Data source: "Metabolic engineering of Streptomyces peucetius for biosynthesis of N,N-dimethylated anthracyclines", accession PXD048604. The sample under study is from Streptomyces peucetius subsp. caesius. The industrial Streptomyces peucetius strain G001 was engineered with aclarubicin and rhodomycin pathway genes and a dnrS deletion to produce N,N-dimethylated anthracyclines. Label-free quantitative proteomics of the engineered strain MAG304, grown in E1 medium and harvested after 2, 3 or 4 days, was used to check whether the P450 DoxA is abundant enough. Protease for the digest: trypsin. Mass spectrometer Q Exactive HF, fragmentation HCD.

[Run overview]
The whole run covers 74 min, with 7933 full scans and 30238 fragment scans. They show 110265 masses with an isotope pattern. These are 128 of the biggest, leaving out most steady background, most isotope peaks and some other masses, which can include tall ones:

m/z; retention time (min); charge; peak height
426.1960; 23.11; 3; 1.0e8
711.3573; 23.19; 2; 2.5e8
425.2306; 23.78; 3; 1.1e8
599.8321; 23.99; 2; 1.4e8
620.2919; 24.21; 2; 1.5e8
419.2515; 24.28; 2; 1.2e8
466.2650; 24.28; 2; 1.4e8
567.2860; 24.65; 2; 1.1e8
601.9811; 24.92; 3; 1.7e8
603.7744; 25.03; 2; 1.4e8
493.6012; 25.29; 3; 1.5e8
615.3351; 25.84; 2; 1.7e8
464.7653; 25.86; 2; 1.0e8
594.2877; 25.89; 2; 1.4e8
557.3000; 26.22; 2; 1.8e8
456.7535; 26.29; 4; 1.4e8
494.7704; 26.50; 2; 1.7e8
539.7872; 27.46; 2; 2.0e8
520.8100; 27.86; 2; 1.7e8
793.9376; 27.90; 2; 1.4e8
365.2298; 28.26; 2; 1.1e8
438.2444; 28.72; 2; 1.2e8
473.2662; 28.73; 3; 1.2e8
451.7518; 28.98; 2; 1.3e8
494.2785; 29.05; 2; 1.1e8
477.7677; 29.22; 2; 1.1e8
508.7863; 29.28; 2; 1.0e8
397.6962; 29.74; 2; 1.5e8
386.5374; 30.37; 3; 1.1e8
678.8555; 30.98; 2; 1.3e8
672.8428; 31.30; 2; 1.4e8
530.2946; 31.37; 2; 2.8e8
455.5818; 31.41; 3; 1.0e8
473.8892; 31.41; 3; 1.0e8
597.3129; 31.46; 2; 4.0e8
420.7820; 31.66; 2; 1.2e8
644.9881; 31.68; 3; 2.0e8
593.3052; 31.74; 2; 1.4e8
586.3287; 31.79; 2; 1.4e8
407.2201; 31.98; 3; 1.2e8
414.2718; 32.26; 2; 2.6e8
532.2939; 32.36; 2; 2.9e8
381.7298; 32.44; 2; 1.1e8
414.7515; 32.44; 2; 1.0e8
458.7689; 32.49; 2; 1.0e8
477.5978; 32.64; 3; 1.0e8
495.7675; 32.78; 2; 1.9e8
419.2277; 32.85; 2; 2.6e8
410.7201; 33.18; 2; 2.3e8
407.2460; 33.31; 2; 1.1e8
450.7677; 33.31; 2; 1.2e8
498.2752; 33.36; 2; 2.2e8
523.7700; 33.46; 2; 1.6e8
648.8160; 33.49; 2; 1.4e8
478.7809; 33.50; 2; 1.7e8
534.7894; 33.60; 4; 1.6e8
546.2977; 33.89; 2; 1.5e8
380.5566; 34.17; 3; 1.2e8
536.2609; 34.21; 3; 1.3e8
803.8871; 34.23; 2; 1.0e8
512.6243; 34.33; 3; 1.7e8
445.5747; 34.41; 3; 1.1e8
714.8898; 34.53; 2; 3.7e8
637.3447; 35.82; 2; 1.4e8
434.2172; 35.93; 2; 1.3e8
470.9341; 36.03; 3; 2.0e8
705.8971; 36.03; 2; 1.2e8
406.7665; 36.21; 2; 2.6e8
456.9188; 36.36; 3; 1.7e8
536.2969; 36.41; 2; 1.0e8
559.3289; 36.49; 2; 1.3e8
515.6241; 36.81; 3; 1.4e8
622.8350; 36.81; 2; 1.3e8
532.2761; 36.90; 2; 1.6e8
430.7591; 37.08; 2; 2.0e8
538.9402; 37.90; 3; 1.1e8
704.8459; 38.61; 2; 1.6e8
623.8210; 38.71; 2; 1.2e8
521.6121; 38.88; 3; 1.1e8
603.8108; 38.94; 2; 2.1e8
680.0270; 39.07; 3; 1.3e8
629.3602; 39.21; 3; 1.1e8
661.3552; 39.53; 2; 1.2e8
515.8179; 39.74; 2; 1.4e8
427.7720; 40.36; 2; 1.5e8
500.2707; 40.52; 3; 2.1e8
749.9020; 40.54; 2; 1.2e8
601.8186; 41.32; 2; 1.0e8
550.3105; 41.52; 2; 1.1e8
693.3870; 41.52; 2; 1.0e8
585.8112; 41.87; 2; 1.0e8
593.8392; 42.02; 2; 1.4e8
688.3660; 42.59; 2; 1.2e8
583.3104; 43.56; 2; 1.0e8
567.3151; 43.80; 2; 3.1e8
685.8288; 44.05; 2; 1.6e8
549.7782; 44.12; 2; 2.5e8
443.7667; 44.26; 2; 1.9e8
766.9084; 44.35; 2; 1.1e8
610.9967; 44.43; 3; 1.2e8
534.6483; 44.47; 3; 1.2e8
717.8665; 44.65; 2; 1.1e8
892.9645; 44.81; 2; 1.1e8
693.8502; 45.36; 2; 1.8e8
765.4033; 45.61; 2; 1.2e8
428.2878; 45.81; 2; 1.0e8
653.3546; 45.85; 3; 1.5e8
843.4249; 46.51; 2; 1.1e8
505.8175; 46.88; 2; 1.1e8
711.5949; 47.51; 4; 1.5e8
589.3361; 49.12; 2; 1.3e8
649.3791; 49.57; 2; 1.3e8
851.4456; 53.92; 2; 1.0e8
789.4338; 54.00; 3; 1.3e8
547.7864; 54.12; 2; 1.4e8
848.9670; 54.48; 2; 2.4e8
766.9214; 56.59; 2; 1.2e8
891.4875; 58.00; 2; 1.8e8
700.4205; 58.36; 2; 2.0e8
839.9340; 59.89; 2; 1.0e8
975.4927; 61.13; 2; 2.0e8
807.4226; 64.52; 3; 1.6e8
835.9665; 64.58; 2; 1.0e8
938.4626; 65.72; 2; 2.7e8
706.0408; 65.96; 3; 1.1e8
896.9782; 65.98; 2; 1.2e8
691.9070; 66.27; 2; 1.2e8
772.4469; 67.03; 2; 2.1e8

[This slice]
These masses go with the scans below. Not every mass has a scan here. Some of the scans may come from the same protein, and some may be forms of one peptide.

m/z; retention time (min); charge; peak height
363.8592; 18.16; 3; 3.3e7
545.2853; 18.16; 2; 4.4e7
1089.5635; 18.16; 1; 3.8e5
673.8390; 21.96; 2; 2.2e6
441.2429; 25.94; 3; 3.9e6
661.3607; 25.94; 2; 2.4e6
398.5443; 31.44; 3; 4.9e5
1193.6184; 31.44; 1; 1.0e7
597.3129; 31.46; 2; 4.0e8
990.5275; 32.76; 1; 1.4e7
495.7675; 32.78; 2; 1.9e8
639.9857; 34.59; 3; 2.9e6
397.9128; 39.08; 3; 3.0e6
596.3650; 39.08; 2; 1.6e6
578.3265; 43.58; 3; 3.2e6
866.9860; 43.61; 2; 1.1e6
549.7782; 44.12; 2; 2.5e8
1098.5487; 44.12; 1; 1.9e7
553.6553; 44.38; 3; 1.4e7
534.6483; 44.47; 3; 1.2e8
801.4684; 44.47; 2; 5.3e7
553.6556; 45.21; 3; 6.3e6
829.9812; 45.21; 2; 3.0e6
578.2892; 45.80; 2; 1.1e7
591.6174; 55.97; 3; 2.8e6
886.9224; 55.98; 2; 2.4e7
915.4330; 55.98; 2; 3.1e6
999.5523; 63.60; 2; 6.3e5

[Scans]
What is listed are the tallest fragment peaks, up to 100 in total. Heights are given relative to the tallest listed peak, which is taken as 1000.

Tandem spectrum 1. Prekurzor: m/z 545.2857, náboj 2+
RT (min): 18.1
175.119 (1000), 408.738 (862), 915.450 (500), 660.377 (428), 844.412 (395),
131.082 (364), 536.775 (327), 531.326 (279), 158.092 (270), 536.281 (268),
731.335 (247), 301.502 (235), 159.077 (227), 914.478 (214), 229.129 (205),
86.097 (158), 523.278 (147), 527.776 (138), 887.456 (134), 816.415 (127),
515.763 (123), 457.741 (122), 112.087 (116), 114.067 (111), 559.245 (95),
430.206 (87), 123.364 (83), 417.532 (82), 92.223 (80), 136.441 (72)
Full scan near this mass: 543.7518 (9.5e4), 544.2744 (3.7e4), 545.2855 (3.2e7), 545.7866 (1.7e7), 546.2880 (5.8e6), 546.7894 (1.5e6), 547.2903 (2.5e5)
Peptide candidates:
* SADRETALAR | firm, 99%
Protein: Glutamate ABC transporter substrate-binding protein (OGH68_27325, A0ABY6ICR7)
Matched peaks: 86.10 = Imm-L/I, 112.09 = Imm-R-17, 131.08 = a2, 158.09 = y1-17, 159.08 = b2, 175.12 = y1, 229.13 = y2-17, 408.74 = y7^2, 430.21 = b4, 457.74 = y8-17^2, 531.33 = y5, 536.28 = prec-18^2, 536.78 = prec-17^2, 559.25 = b5, 660.38 = y6, 731.34 = b7, 844.41 = b8, 887.46 = a9, 914.48 = y8-17, 915.45 = b9

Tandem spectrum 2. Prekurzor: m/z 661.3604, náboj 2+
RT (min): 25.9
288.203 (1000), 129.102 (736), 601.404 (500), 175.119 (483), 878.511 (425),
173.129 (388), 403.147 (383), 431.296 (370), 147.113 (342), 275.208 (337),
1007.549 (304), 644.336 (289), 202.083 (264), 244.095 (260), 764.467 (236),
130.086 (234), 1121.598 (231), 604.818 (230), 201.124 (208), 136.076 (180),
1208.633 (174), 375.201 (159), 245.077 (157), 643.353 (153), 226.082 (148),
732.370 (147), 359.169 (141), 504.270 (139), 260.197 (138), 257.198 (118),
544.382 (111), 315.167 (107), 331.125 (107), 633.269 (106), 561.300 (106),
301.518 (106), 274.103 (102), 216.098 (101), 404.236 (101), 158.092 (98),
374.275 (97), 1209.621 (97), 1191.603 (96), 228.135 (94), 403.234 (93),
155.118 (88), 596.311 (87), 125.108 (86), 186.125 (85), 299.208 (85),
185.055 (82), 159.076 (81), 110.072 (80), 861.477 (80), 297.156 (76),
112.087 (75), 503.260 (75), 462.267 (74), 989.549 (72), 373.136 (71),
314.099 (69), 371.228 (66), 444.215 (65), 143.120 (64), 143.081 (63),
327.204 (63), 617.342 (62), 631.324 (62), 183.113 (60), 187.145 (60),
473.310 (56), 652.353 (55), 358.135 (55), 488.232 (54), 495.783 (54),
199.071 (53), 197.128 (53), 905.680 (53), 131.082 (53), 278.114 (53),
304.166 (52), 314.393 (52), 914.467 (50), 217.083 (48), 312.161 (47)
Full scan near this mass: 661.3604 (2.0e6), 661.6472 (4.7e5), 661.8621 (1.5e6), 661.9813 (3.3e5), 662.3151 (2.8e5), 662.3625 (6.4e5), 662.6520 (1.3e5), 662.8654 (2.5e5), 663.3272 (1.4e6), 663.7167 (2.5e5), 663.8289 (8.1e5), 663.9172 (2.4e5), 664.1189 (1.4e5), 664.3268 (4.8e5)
Peptide candidates:
* LSNENYGIGVKK | firm, 99%
Protein: Glutamate ABC transporter substrate-binding protein (OGH68_27325, A0ABY6ICR7)
Matched peaks: 129.10 = y1-18, 130.09 = y1-17, 136.08 = Imm-Y, 147.11 = y1, 173.13 = a2, 183.11 = b2-18, 201.12 = b2, 202.08 = SN internal, 216.10 = NE-28 internal, 226.08 = NE-18 internal, 228.14 = GIG internal, 244.10 = NE internal, 257.20 = y2-18, 275.21 = y2, 278.11 = NY internal, 297.16 = b3-18, 315.17 = b3, 327.20 = GIGV internal, 331.13 = SNE internal, 358.14 = NEN internal, 374.28 = y3, 431.30 = y4, 544.38 = y5, 561.30 = y10^2, 596.31 = y11-17^2, 601.40 = y6, 604.82 = y11^2, 652.35 = prec-18^2, 764.47 = y7, 861.48 = y8-17, 878.51 = y8, 989.55 = y9-18, 1007.55 = y9, 1121.60 = y10, 1191.60 = y11-17, 1208.63 = y11

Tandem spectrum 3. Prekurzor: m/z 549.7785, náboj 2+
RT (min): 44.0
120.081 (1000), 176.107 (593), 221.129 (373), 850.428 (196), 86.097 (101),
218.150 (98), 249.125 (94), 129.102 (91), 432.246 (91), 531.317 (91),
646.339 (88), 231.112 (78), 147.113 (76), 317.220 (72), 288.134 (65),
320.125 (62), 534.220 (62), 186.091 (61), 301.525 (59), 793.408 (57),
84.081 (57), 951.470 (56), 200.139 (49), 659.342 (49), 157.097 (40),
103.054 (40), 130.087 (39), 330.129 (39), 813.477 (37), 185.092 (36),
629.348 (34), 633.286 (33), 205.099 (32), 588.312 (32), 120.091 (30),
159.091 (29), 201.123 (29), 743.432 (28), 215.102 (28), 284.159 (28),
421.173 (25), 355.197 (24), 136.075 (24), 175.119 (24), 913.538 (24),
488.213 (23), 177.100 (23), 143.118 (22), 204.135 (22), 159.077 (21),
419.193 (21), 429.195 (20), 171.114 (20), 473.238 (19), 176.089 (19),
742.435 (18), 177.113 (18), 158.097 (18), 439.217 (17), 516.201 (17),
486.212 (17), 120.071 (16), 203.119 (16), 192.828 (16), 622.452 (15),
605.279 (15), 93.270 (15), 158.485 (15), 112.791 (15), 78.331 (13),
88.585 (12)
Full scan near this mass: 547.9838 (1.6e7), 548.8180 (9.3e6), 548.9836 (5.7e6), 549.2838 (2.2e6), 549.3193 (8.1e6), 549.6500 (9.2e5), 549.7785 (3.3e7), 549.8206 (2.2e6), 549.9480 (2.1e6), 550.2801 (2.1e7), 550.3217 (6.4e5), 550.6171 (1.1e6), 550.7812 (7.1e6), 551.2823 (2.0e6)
Peptide candidates:
* FTGFDVDVAK | firm, 99%
Protein: Glutamate ABC transporter substrate-binding protein (OGH68_27325, A0ABY6ICR7)
Matched peaks: 84.08 = Imm-K-17, 120.08 = Imm-F, 129.10 = y1-18, 130.09 = y1-17, 143.12 = VA-28 internal, 147.11 = y1, 159.08 = TG internal, 171.11 = VA internal, 200.14 = y2-18, 201.12 = y2-17, 205.10 = GF internal, 215.10 = DV internal, 218.15 = y2, 221.13 = a2, 231.11 = b2-18, 249.13 = b2, 288.13 = b3-18, 317.22 = y3, 320.13 = GFD internal, 330.13 = DVD internal, 419.19 = GFDV internal, 421.17 = TGFD internal, 429.20 = DVDV internal, 432.25 = y4, 531.32 = y5, 646.34 = y6, 793.41 = y7, 850.43 = y8, 951.47 = y9

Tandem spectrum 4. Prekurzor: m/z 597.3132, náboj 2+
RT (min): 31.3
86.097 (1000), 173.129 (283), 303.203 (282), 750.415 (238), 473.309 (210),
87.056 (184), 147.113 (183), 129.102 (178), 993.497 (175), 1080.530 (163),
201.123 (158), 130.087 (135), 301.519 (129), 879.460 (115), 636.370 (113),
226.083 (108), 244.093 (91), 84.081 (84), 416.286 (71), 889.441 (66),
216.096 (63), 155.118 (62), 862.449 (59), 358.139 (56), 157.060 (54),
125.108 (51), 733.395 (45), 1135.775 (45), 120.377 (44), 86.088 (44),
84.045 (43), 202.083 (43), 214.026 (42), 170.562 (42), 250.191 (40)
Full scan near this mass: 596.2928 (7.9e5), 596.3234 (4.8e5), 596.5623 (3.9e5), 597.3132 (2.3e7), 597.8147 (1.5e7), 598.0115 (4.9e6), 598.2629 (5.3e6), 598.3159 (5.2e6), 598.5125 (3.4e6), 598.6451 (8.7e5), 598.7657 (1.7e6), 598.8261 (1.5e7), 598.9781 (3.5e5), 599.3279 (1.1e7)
Relative to scan 2, the neutral mass is about 128.09 Da lighter. Shared peaks include scan 2's b2 and y1. Shifted by that mass: that scan's y4 to 303.20 (y3 here), y5 to 416.29 (y4 here), y6 to 473.31 (y5 here), y7 to 636.37 (y6 here), y8 to 750.42 (y7 here).
Peptide candidates:
* LSNENYGIGVK | firm, 99%
Protein: Glutamate ABC transporter substrate-binding protein (OGH68_27325, A0ABY6ICR7)
Matched peaks: 84.05 = Imm-E-18, 84.08 = Imm-K-17, 86.10 = Imm-L/I, 87.06 = Imm-N, 129.10 = y1-18, 130.09 = y1-17, 147.11 = y1, 173.13 = a2, 201.12 = b2, 202.08 = SN internal, 216.10 = NE-28 internal, 226.08 = NE-18 internal, 244.09 = NE internal, 303.20 = y3, 416.29 = y4, 473.31 = y5, 636.37 = y6, 733.40 = y7-17, 750.42 = y7, 879.46 = y8, 993.50 = y9, 1080.53 = y10

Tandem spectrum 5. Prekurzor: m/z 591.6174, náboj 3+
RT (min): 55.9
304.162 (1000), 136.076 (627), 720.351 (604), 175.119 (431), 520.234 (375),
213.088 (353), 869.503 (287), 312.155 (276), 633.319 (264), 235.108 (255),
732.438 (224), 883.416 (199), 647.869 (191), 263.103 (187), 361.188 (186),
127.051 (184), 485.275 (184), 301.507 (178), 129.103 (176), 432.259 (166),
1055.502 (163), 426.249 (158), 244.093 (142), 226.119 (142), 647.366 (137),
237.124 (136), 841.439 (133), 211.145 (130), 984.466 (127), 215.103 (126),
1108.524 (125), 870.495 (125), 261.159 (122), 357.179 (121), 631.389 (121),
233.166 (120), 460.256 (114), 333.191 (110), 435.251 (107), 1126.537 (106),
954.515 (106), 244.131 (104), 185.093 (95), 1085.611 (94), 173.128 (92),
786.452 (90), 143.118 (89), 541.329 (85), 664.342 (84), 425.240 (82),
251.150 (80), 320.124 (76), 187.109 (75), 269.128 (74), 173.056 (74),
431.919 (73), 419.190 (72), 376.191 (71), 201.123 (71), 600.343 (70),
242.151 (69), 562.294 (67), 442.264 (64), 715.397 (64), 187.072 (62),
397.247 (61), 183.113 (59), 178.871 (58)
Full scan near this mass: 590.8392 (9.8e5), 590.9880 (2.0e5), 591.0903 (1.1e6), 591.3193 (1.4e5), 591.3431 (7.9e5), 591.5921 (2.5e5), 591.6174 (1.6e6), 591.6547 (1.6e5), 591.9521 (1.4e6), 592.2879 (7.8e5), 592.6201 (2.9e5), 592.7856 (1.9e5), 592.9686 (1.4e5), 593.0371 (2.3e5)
Peptide candidates:
* GDVDFIAATYSITDER | firm, 99%
Protein: Glutamate ABC transporter substrate-binding protein (OGH68_27325, A0ABY6ICR7)
Matched peaks: 136.08 = Imm-Y, 173.06 = b2, 175.12 = y1, 244.13 = a3, 304.16 = y2, 419.19 = y3, 520.23 = y4, 633.32 = y5, 720.35 = y6, 883.42 = y7, 984.47 = y8, 1055.50 = y9, 1108.52 = y10-18, 1126.54 = y10
Another precursor seems to contribute: GGELLKDAGLLPDVLHTSLQKR (4+), giving 244.09 = b3, 357.18 = b4, 631.39 = y5, 732.44 = y6, 841.44 = b9

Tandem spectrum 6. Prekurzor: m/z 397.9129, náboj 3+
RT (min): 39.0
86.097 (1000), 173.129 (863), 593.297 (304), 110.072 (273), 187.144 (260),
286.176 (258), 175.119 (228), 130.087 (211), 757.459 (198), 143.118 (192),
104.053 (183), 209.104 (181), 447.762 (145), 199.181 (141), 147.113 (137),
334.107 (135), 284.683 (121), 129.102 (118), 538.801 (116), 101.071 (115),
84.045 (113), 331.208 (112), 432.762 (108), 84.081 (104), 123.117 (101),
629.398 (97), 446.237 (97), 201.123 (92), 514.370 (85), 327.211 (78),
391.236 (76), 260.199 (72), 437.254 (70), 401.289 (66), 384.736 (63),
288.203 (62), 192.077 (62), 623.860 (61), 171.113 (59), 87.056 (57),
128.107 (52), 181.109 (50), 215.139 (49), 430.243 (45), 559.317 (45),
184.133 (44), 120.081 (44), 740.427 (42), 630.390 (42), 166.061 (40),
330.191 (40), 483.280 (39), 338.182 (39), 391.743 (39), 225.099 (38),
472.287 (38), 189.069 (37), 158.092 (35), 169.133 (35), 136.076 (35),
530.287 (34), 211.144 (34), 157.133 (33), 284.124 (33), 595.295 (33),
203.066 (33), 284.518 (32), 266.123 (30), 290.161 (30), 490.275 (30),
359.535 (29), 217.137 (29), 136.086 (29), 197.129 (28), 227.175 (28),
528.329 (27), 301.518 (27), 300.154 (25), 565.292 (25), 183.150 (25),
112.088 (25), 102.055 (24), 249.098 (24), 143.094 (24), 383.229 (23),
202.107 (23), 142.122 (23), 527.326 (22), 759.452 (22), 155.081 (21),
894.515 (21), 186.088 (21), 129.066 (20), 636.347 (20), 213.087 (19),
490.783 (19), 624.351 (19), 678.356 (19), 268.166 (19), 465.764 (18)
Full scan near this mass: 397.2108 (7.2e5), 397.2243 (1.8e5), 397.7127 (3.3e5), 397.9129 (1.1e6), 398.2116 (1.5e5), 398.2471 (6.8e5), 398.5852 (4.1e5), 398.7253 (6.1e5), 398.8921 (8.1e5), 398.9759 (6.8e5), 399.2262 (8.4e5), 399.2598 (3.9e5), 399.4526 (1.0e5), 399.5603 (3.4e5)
Peptide candidates:
* LLAHQDLLIR | firm, 99%
Protein: Glutamate ABC transporter substrate-binding protein (OGH68_27325, A0ABY6ICR7)
Matched peaks: 84.05 = Imm-Q-17, 86.10 = Imm-L/I, 101.07 = Imm-Q, 110.07 = Imm-H, 112.09 = Imm-R-17, 158.09 = y1-17, 175.12 = y1, 199.18 = a2, 227.18 = b2, 288.20 = y2, 401.29 = y3, 447.76 = y7^2, 483.28 = y8^2, 514.37 = y4, 629.40 = y5, 678.36 = b6, 740.43 = y6-17, 757.46 = y6, 894.52 = y7

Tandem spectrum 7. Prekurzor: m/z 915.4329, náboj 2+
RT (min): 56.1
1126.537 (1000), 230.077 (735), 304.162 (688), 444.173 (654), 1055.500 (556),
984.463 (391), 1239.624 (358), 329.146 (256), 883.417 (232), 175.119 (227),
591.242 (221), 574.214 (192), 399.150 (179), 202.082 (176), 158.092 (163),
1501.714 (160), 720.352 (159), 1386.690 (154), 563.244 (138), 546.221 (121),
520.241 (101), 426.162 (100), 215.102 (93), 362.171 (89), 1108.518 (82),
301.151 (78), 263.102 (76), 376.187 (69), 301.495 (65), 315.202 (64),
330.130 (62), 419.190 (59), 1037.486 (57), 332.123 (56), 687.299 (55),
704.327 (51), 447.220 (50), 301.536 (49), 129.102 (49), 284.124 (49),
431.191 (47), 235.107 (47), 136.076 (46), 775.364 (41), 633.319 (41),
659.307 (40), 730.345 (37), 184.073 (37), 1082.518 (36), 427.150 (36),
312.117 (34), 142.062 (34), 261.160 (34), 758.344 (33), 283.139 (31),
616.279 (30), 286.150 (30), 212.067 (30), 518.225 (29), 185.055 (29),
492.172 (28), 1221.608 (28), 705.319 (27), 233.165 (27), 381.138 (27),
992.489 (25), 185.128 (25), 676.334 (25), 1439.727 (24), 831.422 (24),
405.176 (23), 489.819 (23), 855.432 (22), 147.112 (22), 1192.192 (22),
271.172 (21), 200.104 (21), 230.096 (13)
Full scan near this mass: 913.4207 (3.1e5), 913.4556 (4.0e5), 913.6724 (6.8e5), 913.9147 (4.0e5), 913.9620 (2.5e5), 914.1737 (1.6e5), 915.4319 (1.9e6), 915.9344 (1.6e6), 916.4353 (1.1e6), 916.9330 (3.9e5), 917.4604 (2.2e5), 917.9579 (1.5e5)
Peptide candidates:
* GD[Carbamidomethyl]VDFIAATYSITDER | speculative, 35%
* [Carbamidomethyl]-GDVDFIAATYSITDER | speculative, 30%
The peaks do not settle the modification site.
Protein: Glutamate ABC transporter substrate-binding protein (OGH68_27325, A0ABY6ICR7), if the peptide is right
Matched peaks (first sequence): 136.08 = Imm-Y, 158.09 = y1-17, 175.12 = y1, 185.13 = IA internal, 202.08 = a2, 212.07 = b2-18, 215.10 = VD internal, 230.08 = b2, 233.17 = FI-28 internal, 235.11 = DF-28 internal, 261.16 = FI internal, 263.10 = DF internal, 286.15 = y2-18, 301.15 = a3, 304.16 = y2, 329.15 = b3, 362.17 = VDF internal, 376.19 = DFI internal, 419.19 = y3, 426.16 = b4-18, 444.17 = b4, 520.24 = y4, 563.24 = a5, 591.24 = b5, 633.32 = y5, 676.33 = a6, 704.33 = b6, 720.35 = y6, 775.36 = b7, 883.42 = y7, 984.46 = y8, 1037.49 = y9-18, 1055.50 = y9, 1108.52 = y10-18, 1126.54 = y10, 1221.61 = y11-18, 1239.62 = y11, 1386.69 = y12, 1501.71 = y13

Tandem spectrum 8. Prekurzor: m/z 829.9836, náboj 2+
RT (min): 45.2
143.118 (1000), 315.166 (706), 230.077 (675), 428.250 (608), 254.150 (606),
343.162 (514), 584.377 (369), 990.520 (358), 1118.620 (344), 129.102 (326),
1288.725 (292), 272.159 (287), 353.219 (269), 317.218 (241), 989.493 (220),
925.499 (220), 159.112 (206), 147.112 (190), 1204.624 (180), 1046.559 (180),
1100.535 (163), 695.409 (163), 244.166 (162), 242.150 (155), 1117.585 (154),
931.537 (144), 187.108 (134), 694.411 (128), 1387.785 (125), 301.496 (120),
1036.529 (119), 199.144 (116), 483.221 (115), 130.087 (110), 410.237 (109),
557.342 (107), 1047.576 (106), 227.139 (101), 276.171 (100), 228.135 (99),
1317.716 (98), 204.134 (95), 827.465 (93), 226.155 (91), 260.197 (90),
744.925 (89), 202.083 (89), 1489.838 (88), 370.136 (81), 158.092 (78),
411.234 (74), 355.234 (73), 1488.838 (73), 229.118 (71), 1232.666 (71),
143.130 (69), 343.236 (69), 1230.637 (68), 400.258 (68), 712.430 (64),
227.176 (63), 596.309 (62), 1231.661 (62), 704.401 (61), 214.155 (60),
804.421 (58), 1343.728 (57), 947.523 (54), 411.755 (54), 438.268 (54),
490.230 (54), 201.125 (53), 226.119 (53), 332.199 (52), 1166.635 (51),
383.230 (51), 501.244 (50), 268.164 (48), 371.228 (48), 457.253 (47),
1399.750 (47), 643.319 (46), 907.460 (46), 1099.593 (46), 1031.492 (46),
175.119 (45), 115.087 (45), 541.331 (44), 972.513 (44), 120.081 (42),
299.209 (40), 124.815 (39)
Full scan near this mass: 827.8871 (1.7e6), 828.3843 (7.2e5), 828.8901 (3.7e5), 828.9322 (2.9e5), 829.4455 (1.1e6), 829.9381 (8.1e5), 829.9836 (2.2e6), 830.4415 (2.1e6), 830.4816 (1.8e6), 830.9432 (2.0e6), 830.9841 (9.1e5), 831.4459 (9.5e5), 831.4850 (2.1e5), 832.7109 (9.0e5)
Peptide candidates:
* [Carbamidomethyl]-ITVGIKYDQPGLGLK | good, 90%
Protein: Glutamate ABC transporter substrate-binding protein (OGH68_27325, A0ABY6ICR7)
Matched peaks: 129.10 = y1-18, 130.09 = y1-17, 143.12 = a1, 147.11 = y1, 201.13 = TV internal, 226.12 = QP internal, 228.14 = GLG internal, 244.17 = a2, 254.15 = b2-18, 260.20 = y2, 268.16 = PGL internal, 272.16 = b2, 299.21 = y3-18, 317.22 = y3, 343.24 = a3, 353.22 = b3-18, 371.23 = b3, 400.26 = a4, 410.24 = b4-18, 428.25 = b4, 438.27 = PGLGL internal, 541.33 = b5, 584.38 = y6, 694.41 = y13^2, 695.41 = y7-17, 712.43 = y7, 744.93 = y14^2, 827.47 = y8, 947.52 = b8, 972.51 = y9-18, 990.52 = y9, 1118.62 = y10, 1288.73 = y12, 1387.79 = y13, 1399.75 = b13, 1488.84 = y14, 1489.84 = y14 iso1

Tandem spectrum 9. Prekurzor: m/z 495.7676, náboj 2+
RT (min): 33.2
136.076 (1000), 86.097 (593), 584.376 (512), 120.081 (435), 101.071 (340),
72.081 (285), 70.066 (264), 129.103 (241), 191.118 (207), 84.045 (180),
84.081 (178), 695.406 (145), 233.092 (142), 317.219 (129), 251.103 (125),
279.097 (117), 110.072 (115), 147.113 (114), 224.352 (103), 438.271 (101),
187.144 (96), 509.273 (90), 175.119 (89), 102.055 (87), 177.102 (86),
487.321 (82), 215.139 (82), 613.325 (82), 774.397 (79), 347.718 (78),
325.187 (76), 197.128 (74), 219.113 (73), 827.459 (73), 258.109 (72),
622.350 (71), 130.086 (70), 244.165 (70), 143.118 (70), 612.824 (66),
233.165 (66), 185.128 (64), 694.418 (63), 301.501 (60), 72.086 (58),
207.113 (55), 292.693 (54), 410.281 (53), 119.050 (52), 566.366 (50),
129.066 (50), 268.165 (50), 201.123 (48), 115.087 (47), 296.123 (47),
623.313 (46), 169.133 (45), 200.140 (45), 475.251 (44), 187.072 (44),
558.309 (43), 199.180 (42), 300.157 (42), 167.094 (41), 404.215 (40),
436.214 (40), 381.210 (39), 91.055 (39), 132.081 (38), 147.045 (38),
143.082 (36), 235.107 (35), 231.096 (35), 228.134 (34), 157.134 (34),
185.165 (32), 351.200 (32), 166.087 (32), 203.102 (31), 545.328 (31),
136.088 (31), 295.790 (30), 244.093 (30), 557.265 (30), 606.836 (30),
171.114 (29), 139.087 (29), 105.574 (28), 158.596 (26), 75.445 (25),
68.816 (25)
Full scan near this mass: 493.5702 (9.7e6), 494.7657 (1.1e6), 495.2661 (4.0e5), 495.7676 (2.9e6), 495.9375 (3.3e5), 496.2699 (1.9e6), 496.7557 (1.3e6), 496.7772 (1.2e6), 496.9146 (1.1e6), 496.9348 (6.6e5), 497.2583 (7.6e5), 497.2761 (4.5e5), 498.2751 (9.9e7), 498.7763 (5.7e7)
Against scan 8, the neutral mass is about 668.43 Da lighter. Shared peaks include that scan's y1, y3, y6 and y8. Moved by the same mass: scan 8's b8 to 279.10 (b2 here).
Peptide candidates:
* YDQPGLGLK | firm, 99%
Protein: Glutamate ABC transporter substrate-binding protein (OGH68_27325, A0ABY6ICR7)
Matched peaks: 70.07 = Imm-P, 84.05 = Imm-Q-17, 84.08 = Imm-K-17, 86.10 = Imm-L/I, 101.07 = Imm-Q, 129.10 = y1-18, 130.09 = y1-17, 136.08 = Imm-Y, 147.11 = y1, 228.13 = GLG internal, 244.17 = y5^2, 251.10 = a2, 268.17 = PGL internal, 279.10 = b2, 292.69 = y6^2, 317.22 = y3, 325.19 = PGLG internal, 438.27 = PGLGL internal, 487.32 = y5, 584.38 = y6, 695.41 = y7-17, 827.46 = y8

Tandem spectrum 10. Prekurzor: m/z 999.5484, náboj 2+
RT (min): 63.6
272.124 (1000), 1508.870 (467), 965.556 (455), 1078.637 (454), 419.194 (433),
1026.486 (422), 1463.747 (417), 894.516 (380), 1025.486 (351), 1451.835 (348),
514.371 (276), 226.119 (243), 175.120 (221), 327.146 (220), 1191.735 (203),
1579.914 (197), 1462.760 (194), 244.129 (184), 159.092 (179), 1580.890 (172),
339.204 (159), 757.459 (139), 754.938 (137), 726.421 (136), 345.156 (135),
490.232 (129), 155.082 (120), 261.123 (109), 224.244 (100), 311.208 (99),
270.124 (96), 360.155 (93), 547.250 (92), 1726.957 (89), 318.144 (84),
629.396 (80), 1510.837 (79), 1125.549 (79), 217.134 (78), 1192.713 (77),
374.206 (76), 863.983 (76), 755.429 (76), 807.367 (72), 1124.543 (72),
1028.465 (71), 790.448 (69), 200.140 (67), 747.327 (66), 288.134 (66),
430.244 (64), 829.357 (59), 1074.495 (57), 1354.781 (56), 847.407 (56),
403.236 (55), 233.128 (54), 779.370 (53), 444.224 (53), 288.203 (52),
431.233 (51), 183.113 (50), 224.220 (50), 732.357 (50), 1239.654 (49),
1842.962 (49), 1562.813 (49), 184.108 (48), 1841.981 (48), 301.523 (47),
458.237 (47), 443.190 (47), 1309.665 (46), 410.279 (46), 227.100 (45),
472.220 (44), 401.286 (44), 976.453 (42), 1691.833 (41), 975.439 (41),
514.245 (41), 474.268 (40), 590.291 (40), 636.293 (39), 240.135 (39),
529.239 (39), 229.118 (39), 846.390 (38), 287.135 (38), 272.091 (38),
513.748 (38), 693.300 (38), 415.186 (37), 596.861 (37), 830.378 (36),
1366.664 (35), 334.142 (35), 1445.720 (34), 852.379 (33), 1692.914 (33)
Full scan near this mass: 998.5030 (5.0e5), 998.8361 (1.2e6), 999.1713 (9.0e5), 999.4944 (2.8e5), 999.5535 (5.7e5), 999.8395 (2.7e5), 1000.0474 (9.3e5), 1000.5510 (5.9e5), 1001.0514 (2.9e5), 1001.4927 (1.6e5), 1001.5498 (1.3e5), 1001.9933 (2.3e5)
Compared with scan 6, the neutral mass is about 806.37 Da heavier. Recurring here: scan 6's y1, y2, y3, y4, y5, y6 and y7.
Peptide candidates:
* [Carbamidomethyl]-VDFAGPYLLAHQDLLIR | good, 85%
Protein: Glutamate ABC transporter substrate-binding protein (OGH68_27325, A0ABY6ICR7)
Matched peaks: 155.08 = GP internal, 175.12 = y1, 226.12 = AGP internal, 229.12 = DL internal, 233.13 = PY-28 internal, 244.13 = a2, 261.12 = PY internal, 272.12 = b2, 288.20 = y2, 318.14 = GPY internal, 334.14 = DFA internal, 374.21 = PYL internal, 401.29 = y3, 419.19 = b3, 472.22 = b4-18, 474.27 = y8-18^2, 490.23 = b4, 514.37 = y4, 529.24 = b5-18, 547.25 = b5, 629.40 = y5, 726.42 = y12^2, 754.94 = y13^2, 757.46 = y6, 779.37 = a7, 790.45 = y14^2, 807.37 = b7, 863.98 = y15^2, 894.52 = y7, 965.56 = y8, 1078.64 = y9, 1191.74 = y10, 1354.78 = y11, 1451.84 = y12, 1508.87 = y13, 1579.91 = y14, 1726.96 = y15, 1841.98 = y16

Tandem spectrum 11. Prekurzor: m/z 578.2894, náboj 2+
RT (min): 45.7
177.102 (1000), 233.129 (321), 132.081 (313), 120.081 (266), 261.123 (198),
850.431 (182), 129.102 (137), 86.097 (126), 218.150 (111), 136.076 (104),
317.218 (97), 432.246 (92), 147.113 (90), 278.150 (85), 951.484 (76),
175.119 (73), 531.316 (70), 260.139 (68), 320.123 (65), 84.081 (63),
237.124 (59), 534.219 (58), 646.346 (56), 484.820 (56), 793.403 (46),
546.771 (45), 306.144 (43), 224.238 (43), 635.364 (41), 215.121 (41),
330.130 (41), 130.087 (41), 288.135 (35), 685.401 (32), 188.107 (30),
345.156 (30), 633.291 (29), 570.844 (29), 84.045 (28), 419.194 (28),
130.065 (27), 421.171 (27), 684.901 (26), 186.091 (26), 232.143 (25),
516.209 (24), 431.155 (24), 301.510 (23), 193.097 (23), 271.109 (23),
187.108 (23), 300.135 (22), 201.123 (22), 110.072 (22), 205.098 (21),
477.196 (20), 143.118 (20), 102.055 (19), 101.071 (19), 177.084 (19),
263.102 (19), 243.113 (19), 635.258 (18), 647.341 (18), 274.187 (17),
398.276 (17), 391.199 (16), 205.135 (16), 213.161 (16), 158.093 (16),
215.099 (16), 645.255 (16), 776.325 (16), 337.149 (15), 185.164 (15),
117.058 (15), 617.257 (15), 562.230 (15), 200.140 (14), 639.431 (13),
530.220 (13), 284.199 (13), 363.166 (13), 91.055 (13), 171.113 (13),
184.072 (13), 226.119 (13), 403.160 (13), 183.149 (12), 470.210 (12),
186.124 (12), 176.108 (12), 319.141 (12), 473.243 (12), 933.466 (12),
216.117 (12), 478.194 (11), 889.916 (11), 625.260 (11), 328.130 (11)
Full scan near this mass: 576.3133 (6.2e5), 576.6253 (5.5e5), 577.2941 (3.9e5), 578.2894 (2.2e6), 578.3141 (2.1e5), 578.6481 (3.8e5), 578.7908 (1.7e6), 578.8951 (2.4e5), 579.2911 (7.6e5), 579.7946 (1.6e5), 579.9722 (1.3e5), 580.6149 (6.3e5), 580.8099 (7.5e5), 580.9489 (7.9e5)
Against scan 3, the neutral mass is about 57.02 Da heavier. Recurring here: that scan's y2, y3, y4, y5, y6, y7, y8 and y9. Moved by the same mass: that scan's b2 to 306.14.
Peptide candidates:
* [Carbamidomethyl]-FTGFDVDVAK | good, 85%
Protein: Glutamate ABC transporter substrate-binding protein (OGH68_27325, A0ABY6ICR7)
Matched peaks: 84.08 = Imm-K-17, 120.08 = Imm-F, 129.10 = y1-18, 130.09 = y1-17, 143.12 = VA-28 internal, 147.11 = y1, 171.11 = VA internal, 177.10 = a1, 200.14 = y2-18, 201.12 = y2-17, 205.10 = b1, 218.15 = y2, 263.10 = FD internal, 278.15 = a2, 288.14 = b2-18, 306.14 = b2, 317.22 = y3, 320.12 = GFD internal, 330.13 = DVD internal, 345.16 = b3-18, 363.17 = b3, 419.19 = GFDV internal, 421.17 = TGFD internal, 432.25 = y4, 477.20 = FDVD internal, 531.32 = y5, 625.26 = b5, 646.35 = y6, 793.40 = y7, 850.43 = y8, 933.47 = y9-18, 951.48 = y9

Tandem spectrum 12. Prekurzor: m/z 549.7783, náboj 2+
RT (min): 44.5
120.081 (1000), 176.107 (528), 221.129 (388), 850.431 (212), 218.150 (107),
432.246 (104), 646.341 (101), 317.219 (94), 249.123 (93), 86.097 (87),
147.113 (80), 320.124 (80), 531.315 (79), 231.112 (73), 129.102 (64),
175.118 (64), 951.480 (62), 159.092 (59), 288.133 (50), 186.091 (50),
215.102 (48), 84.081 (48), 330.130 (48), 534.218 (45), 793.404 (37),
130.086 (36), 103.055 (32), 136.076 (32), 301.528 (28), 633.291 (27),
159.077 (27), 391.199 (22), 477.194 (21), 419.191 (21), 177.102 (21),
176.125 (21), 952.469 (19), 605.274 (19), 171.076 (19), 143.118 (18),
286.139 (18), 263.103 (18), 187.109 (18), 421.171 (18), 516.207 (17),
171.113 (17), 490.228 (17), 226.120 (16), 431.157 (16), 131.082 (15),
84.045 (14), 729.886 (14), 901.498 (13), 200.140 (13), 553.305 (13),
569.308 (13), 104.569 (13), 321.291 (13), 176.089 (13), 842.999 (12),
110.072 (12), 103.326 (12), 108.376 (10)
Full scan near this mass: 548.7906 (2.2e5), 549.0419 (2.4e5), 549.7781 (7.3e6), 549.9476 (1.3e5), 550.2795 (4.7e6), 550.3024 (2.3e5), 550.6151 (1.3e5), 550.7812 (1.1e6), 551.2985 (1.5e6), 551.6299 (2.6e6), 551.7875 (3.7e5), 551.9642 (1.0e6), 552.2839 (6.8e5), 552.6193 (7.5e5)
The same precursor as scan 3. Recurring here: that scan's y2, y3, y4, y5, y6, y7, y8 and y9.
Peptide candidates:
* FTGFDVDVAK | firm, 99%
Protein: Glutamate ABC transporter substrate-binding protein (OGH68_27325, A0ABY6ICR7)
Matched peaks: 84.08 = Imm-K-17, 120.08 = Imm-F, 129.10 = y1-18, 130.09 = y1-17, 131.08 = TG-28 internal, 143.12 = VA-28 internal, 147.11 = y1, 159.08 = TG internal, 171.11 = VA internal, 187.11 = DV-28 internal, 200.14 = y2-18, 215.10 = DV internal, 218.15 = y2, 221.13 = a2, 231.11 = b2-18, 249.12 = b2, 263.10 = FD internal, 286.14 = DVA internal, 288.13 = b3-18, 317.22 = y3, 320.12 = GFD internal, 330.13 = DVD internal, 419.19 = GFDV internal, 421.17 = TGFD internal, 432.25 = y4, 531.32 = y5, 646.34 = y6, 793.40 = y7, 850.43 = y8, 951.48 = y9

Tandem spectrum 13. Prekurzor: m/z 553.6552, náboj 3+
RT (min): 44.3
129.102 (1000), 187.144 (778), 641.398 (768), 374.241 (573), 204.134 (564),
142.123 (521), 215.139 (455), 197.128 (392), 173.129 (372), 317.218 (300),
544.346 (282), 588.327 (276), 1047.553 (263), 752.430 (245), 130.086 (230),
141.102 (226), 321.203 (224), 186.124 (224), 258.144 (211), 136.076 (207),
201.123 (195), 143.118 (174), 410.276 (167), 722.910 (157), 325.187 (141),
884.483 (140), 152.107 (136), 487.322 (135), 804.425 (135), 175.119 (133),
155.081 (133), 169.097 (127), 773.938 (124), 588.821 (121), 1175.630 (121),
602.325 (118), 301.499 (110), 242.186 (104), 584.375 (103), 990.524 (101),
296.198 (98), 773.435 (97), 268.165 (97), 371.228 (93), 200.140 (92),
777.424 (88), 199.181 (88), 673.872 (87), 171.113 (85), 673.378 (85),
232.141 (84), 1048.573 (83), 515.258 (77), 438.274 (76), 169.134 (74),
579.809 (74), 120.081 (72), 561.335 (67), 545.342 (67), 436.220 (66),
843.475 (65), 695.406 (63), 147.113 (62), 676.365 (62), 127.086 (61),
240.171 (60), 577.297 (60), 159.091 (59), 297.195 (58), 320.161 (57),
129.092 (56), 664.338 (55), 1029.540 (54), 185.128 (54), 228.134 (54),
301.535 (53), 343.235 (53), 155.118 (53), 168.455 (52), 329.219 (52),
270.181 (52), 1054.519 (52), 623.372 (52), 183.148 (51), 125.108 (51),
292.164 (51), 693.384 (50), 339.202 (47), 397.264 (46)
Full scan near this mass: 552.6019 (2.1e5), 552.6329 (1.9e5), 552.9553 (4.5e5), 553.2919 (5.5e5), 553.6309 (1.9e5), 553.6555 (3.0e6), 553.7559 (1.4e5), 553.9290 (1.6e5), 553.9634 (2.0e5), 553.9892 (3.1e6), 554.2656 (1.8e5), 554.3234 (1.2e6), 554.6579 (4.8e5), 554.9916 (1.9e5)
Peptide candidates: none found

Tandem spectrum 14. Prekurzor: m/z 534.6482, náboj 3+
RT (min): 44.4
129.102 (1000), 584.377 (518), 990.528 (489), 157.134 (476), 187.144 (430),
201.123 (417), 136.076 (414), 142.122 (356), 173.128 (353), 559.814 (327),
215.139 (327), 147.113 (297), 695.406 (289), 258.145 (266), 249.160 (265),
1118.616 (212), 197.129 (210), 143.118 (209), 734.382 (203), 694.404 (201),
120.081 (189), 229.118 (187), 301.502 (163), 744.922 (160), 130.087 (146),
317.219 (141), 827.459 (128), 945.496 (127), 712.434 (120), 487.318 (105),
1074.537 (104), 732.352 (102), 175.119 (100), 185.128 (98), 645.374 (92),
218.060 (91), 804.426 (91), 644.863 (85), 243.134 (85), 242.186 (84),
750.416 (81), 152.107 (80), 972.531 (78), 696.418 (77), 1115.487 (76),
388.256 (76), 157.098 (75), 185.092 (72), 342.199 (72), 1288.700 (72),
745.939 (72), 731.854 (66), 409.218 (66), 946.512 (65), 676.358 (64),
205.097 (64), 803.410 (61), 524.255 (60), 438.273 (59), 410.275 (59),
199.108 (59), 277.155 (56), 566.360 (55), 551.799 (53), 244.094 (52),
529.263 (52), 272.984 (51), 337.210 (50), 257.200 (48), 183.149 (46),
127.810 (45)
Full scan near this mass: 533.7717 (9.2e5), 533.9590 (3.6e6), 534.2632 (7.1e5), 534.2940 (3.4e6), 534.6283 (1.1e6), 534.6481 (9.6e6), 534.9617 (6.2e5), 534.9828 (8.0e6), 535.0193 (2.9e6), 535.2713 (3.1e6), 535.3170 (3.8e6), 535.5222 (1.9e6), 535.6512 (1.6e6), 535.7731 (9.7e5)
Compared with scan 8, this peptide measures about 57.03 Da lighter. The peaks in common include scan 8's y3, y6, y7, y8, y9, y10, y13^2 and y14^2.
Peptide candidates:
* ITVGIKYDQPGLGLK | firm, 99%
Protein: Glutamate ABC transporter substrate-binding protein (OGH68_27325, A0ABY6ICR7)
Matched peaks: 129.10 = y1-18, 130.09 = y1-17, 136.08 = Imm-Y, 147.11 = y1, 157.10 = VG internal, 173.13 = TV-28 internal, 187.14 = a2, 197.13 = b2-18, 201.12 = TV internal, 215.14 = b2, 242.19 = y2-18, 244.09 = DQ internal, 258.15 = TVG internal, 317.22 = y3, 438.27 = PGLGL internal, 487.32 = y5, 559.81 = y10^2, 584.38 = y6, 644.86 = y12^2, 694.40 = y13^2, 695.41 = y7-17, 712.43 = y7, 744.92 = y14^2, 827.46 = y8, 990.53 = y9, 1118.62 = y10

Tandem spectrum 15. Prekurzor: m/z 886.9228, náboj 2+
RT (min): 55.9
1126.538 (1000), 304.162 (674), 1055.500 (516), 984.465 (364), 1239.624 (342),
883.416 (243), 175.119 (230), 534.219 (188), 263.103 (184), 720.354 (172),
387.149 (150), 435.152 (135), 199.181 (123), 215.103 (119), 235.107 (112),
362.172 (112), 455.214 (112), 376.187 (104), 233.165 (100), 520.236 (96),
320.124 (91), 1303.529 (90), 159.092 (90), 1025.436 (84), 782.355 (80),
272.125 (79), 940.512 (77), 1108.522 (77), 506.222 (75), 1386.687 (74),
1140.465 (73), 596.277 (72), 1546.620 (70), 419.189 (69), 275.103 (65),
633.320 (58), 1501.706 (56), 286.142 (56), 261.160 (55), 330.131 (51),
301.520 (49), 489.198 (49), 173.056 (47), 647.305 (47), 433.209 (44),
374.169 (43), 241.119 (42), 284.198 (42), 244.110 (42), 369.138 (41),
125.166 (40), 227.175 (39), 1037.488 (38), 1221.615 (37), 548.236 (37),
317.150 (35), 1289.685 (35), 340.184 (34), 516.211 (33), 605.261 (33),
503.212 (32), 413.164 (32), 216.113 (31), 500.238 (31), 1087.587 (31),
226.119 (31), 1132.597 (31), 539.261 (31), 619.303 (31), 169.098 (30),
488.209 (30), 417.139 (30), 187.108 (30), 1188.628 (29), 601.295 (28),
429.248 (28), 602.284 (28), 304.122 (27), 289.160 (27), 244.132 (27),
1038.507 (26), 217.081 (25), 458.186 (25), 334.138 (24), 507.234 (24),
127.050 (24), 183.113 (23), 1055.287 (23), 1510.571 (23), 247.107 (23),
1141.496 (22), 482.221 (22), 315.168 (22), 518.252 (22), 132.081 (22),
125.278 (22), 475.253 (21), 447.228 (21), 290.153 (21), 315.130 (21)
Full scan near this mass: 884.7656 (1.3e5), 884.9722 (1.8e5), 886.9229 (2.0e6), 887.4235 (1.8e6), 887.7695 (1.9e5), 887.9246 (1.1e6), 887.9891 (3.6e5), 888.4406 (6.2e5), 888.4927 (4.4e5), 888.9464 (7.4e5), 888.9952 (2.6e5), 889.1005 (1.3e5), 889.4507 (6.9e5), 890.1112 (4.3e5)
The same neutral mass as scan 5, at another charge and at about the same time. Shared peaks include scan 5's y3, y4, y5, y6, y7, y8, y9 and y10.
Peptide candidates:
* GDVDFIAATYSITDER | firm, 99%
Protein: Glutamate ABC transporter substrate-binding protein (OGH68_27325, A0ABY6ICR7)
Matched peaks: 173.06 = b2, 175.12 = y1, 187.11 = DV-28 internal, 215.10 = DV internal, 217.08 = TD internal, 233.17 = FI-28 internal, 235.11 = DF-28 internal, 244.13 = a3, 261.16 = FI internal, 263.10 = DF internal, 272.13 = b3, 304.16 = y2, 330.13 = DVD internal, 362.17 = VDF internal, 369.14 = b4-18, 376.19 = DFI internal, 387.15 = b4, 419.19 = y3, 475.25 = VDFI internal, 503.21 = y4-17, 506.22 = a5, 516.21 = b5-18, 520.24 = y4, 534.22 = b5, 633.32 = y5, 647.31 = b6, 720.35 = y6, 883.42 = y7, 984.47 = y8, 1037.49 = y9-18, 1055.50 = y9, 1108.52 = y10-18, 1126.54 = y10, 1221.62 = y11-18, 1239.62 = y11, 1386.69 = y12, 1501.71 = y13
Another precursor seems to contribute: ILGWYDNEWGYSNR (2+), giving 227.18 = b2, 284.20 = b3, 289.16 = y2, 539.26 = y4, 596.28 = y5, 782.36 = y6, 1140.47 = y9, 1303.53 = y10

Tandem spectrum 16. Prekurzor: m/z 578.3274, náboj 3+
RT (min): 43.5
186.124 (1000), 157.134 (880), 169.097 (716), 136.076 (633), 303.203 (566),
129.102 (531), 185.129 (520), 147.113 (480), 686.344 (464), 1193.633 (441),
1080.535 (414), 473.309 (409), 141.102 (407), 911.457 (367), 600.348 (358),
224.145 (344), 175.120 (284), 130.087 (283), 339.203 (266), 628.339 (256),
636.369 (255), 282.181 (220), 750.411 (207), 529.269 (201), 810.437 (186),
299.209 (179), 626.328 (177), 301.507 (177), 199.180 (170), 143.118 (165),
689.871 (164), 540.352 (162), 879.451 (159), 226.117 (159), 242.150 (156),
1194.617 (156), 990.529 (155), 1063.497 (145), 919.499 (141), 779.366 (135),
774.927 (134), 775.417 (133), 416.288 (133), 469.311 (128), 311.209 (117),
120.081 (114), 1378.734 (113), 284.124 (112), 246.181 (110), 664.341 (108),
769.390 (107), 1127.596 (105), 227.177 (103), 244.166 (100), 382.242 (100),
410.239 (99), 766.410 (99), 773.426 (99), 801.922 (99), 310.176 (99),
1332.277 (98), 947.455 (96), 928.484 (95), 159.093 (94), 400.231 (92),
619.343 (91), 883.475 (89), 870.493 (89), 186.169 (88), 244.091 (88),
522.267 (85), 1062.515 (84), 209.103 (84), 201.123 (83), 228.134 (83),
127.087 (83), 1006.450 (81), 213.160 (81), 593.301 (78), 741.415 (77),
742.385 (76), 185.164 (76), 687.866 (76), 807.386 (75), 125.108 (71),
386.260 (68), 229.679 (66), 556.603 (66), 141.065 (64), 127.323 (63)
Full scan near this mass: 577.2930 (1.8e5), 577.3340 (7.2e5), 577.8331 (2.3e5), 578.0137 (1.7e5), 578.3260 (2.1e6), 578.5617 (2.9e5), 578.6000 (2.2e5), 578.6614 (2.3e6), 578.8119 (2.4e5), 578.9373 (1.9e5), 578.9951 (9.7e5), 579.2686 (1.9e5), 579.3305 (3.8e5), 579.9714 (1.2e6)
Against scan 4, the neutral mass is about 539.35 Da heavier. Recurring here: that scan's y1, y3, y4, y5, y6, y7, y8 and y10.
Peptide candidates:
* LAGLK[Carbamidomethyl]LSNENYGIGVK | good, 90%
Protein: Glutamate ABC transporter substrate-binding protein (OGH68_27325, A0ABY6ICR7)
Matched peaks: 129.10 = y1-18, 130.09 = y1-17, 136.08 = Imm-Y, 147.11 = y1, 157.13 = a2, 185.13 = b2, 228.13 = GIG internal, 242.15 = b3, 246.18 = y2, 303.20 = y3, 310.18 = y6-17^2, 416.29 = y4, 469.31 = GLK[Carbamidomethyl]L internal, 473.31 = y5, 540.35 = b5, 619.34 = y6-17, 636.37 = y6, 689.87 = y12^2, 750.41 = y7, 766.41 = y14-17^2, 774.93 = y14^2, 801.92 = y15-17^2, 810.44 = y15^2, 879.45 = y8, 1062.52 = y10-18, 1063.50 = y10-17, 1080.54 = y10, 1378.73 = y12

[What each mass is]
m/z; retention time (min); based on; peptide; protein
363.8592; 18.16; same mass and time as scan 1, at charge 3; SADRETALAR; Glutamate ABC transporter substrate-binding protein (A0ABY6ICR7)
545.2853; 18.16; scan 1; SADRETALAR; Glutamate ABC transporter substrate-binding protein (A0ABY6ICR7)
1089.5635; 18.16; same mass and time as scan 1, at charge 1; SADRETALAR; Glutamate ABC transporter substrate-binding protein (A0ABY6ICR7)
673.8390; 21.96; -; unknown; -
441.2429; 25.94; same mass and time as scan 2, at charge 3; LSNENYGIGVKK; Glutamate ABC transporter substrate-binding protein (A0ABY6ICR7)
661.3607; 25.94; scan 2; LSNENYGIGVKK; Glutamate ABC transporter substrate-binding protein (A0ABY6ICR7)
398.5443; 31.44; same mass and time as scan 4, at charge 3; LSNENYGIGVK; Glutamate ABC transporter substrate-binding protein (A0ABY6ICR7)
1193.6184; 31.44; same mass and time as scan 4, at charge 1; LSNENYGIGVK; Glutamate ABC transporter substrate-binding protein (A0ABY6ICR7)
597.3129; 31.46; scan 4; LSNENYGIGVK; Glutamate ABC transporter substrate-binding protein (A0ABY6ICR7)
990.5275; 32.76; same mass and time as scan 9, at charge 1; YDQPGLGLK; Glutamate ABC transporter substrate-binding protein (A0ABY6ICR7)
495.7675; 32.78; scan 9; YDQPGLGLK; Glutamate ABC transporter substrate-binding protein (A0ABY6ICR7)
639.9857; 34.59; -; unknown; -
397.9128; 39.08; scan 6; LLAHQDLLIR; Glutamate ABC transporter substrate-binding protein (A0ABY6ICR7)
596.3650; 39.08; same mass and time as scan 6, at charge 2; LLAHQDLLIR; Glutamate ABC transporter substrate-binding protein (A0ABY6ICR7)
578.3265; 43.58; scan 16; LAGLK[Carbamidomethyl]LSNENYGIGVK; Glutamate ABC transporter substrate-binding protein (A0ABY6ICR7)
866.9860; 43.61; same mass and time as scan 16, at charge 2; LAGLK[Carbamidomethyl]LSNENYGIGVK; Glutamate ABC transporter substrate-binding protein (A0ABY6ICR7)
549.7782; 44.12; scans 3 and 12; FTGFDVDVAK; Glutamate ABC transporter substrate-binding protein (A0ABY6ICR7)
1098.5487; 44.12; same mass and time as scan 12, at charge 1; FTGFDVDVAK; Glutamate ABC transporter substrate-binding protein (A0ABY6ICR7)
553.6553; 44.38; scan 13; unknown; -
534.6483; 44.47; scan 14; ITVGIKYDQPGLGLK; Glutamate ABC transporter substrate-binding protein (A0ABY6ICR7)
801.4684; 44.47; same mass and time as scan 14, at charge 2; ITVGIKYDQPGLGLK; Glutamate ABC transporter substrate-binding protein (A0ABY6ICR7)
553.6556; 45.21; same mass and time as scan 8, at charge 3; [Carbamidomethyl]-ITVGIKYDQPGLGLK; Glutamate ABC transporter substrate-binding protein (A0ABY6ICR7)
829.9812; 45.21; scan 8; [Carbamidomethyl]-ITVGIKYDQPGLGLK; Glutamate ABC transporter substrate-binding protein (A0ABY6ICR7)
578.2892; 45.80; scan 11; [Carbamidomethyl]-FTGFDVDVAK; Glutamate ABC transporter substrate-binding protein (A0ABY6ICR7)
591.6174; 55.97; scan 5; GDVDFIAATYSITDER; Glutamate ABC transporter substrate-binding protein (A0ABY6ICR7)
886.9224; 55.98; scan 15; GDVDFIAATYSITDER; Glutamate ABC transporter substrate-binding protein (A0ABY6ICR7)
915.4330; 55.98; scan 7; GD[Carbamidomethyl]VDFIAATYSITDER (only a guess); Glutamate ABC transporter substrate-binding protein (A0ABY6ICR7), if the peptide is right
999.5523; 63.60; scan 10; [Carbamidomethyl]-VDFAGPYLLAHQDLLIR; Glutamate ABC transporter substrate-binding protein (A0ABY6ICR7)

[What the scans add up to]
- Scans 1, 2, 3, 4, 5, 6, 8, 9, 10, 11, 12, 14, 15 and 16: 10 peptides of Glutamate ABC transporter substrate-binding protein (OGH68_27325, A0ABY6ICR7). These scans cover residues 41-55, 61-70, 90-115, 119-135 and 216-232 of its 280 residues. Scan 7 may belong here too.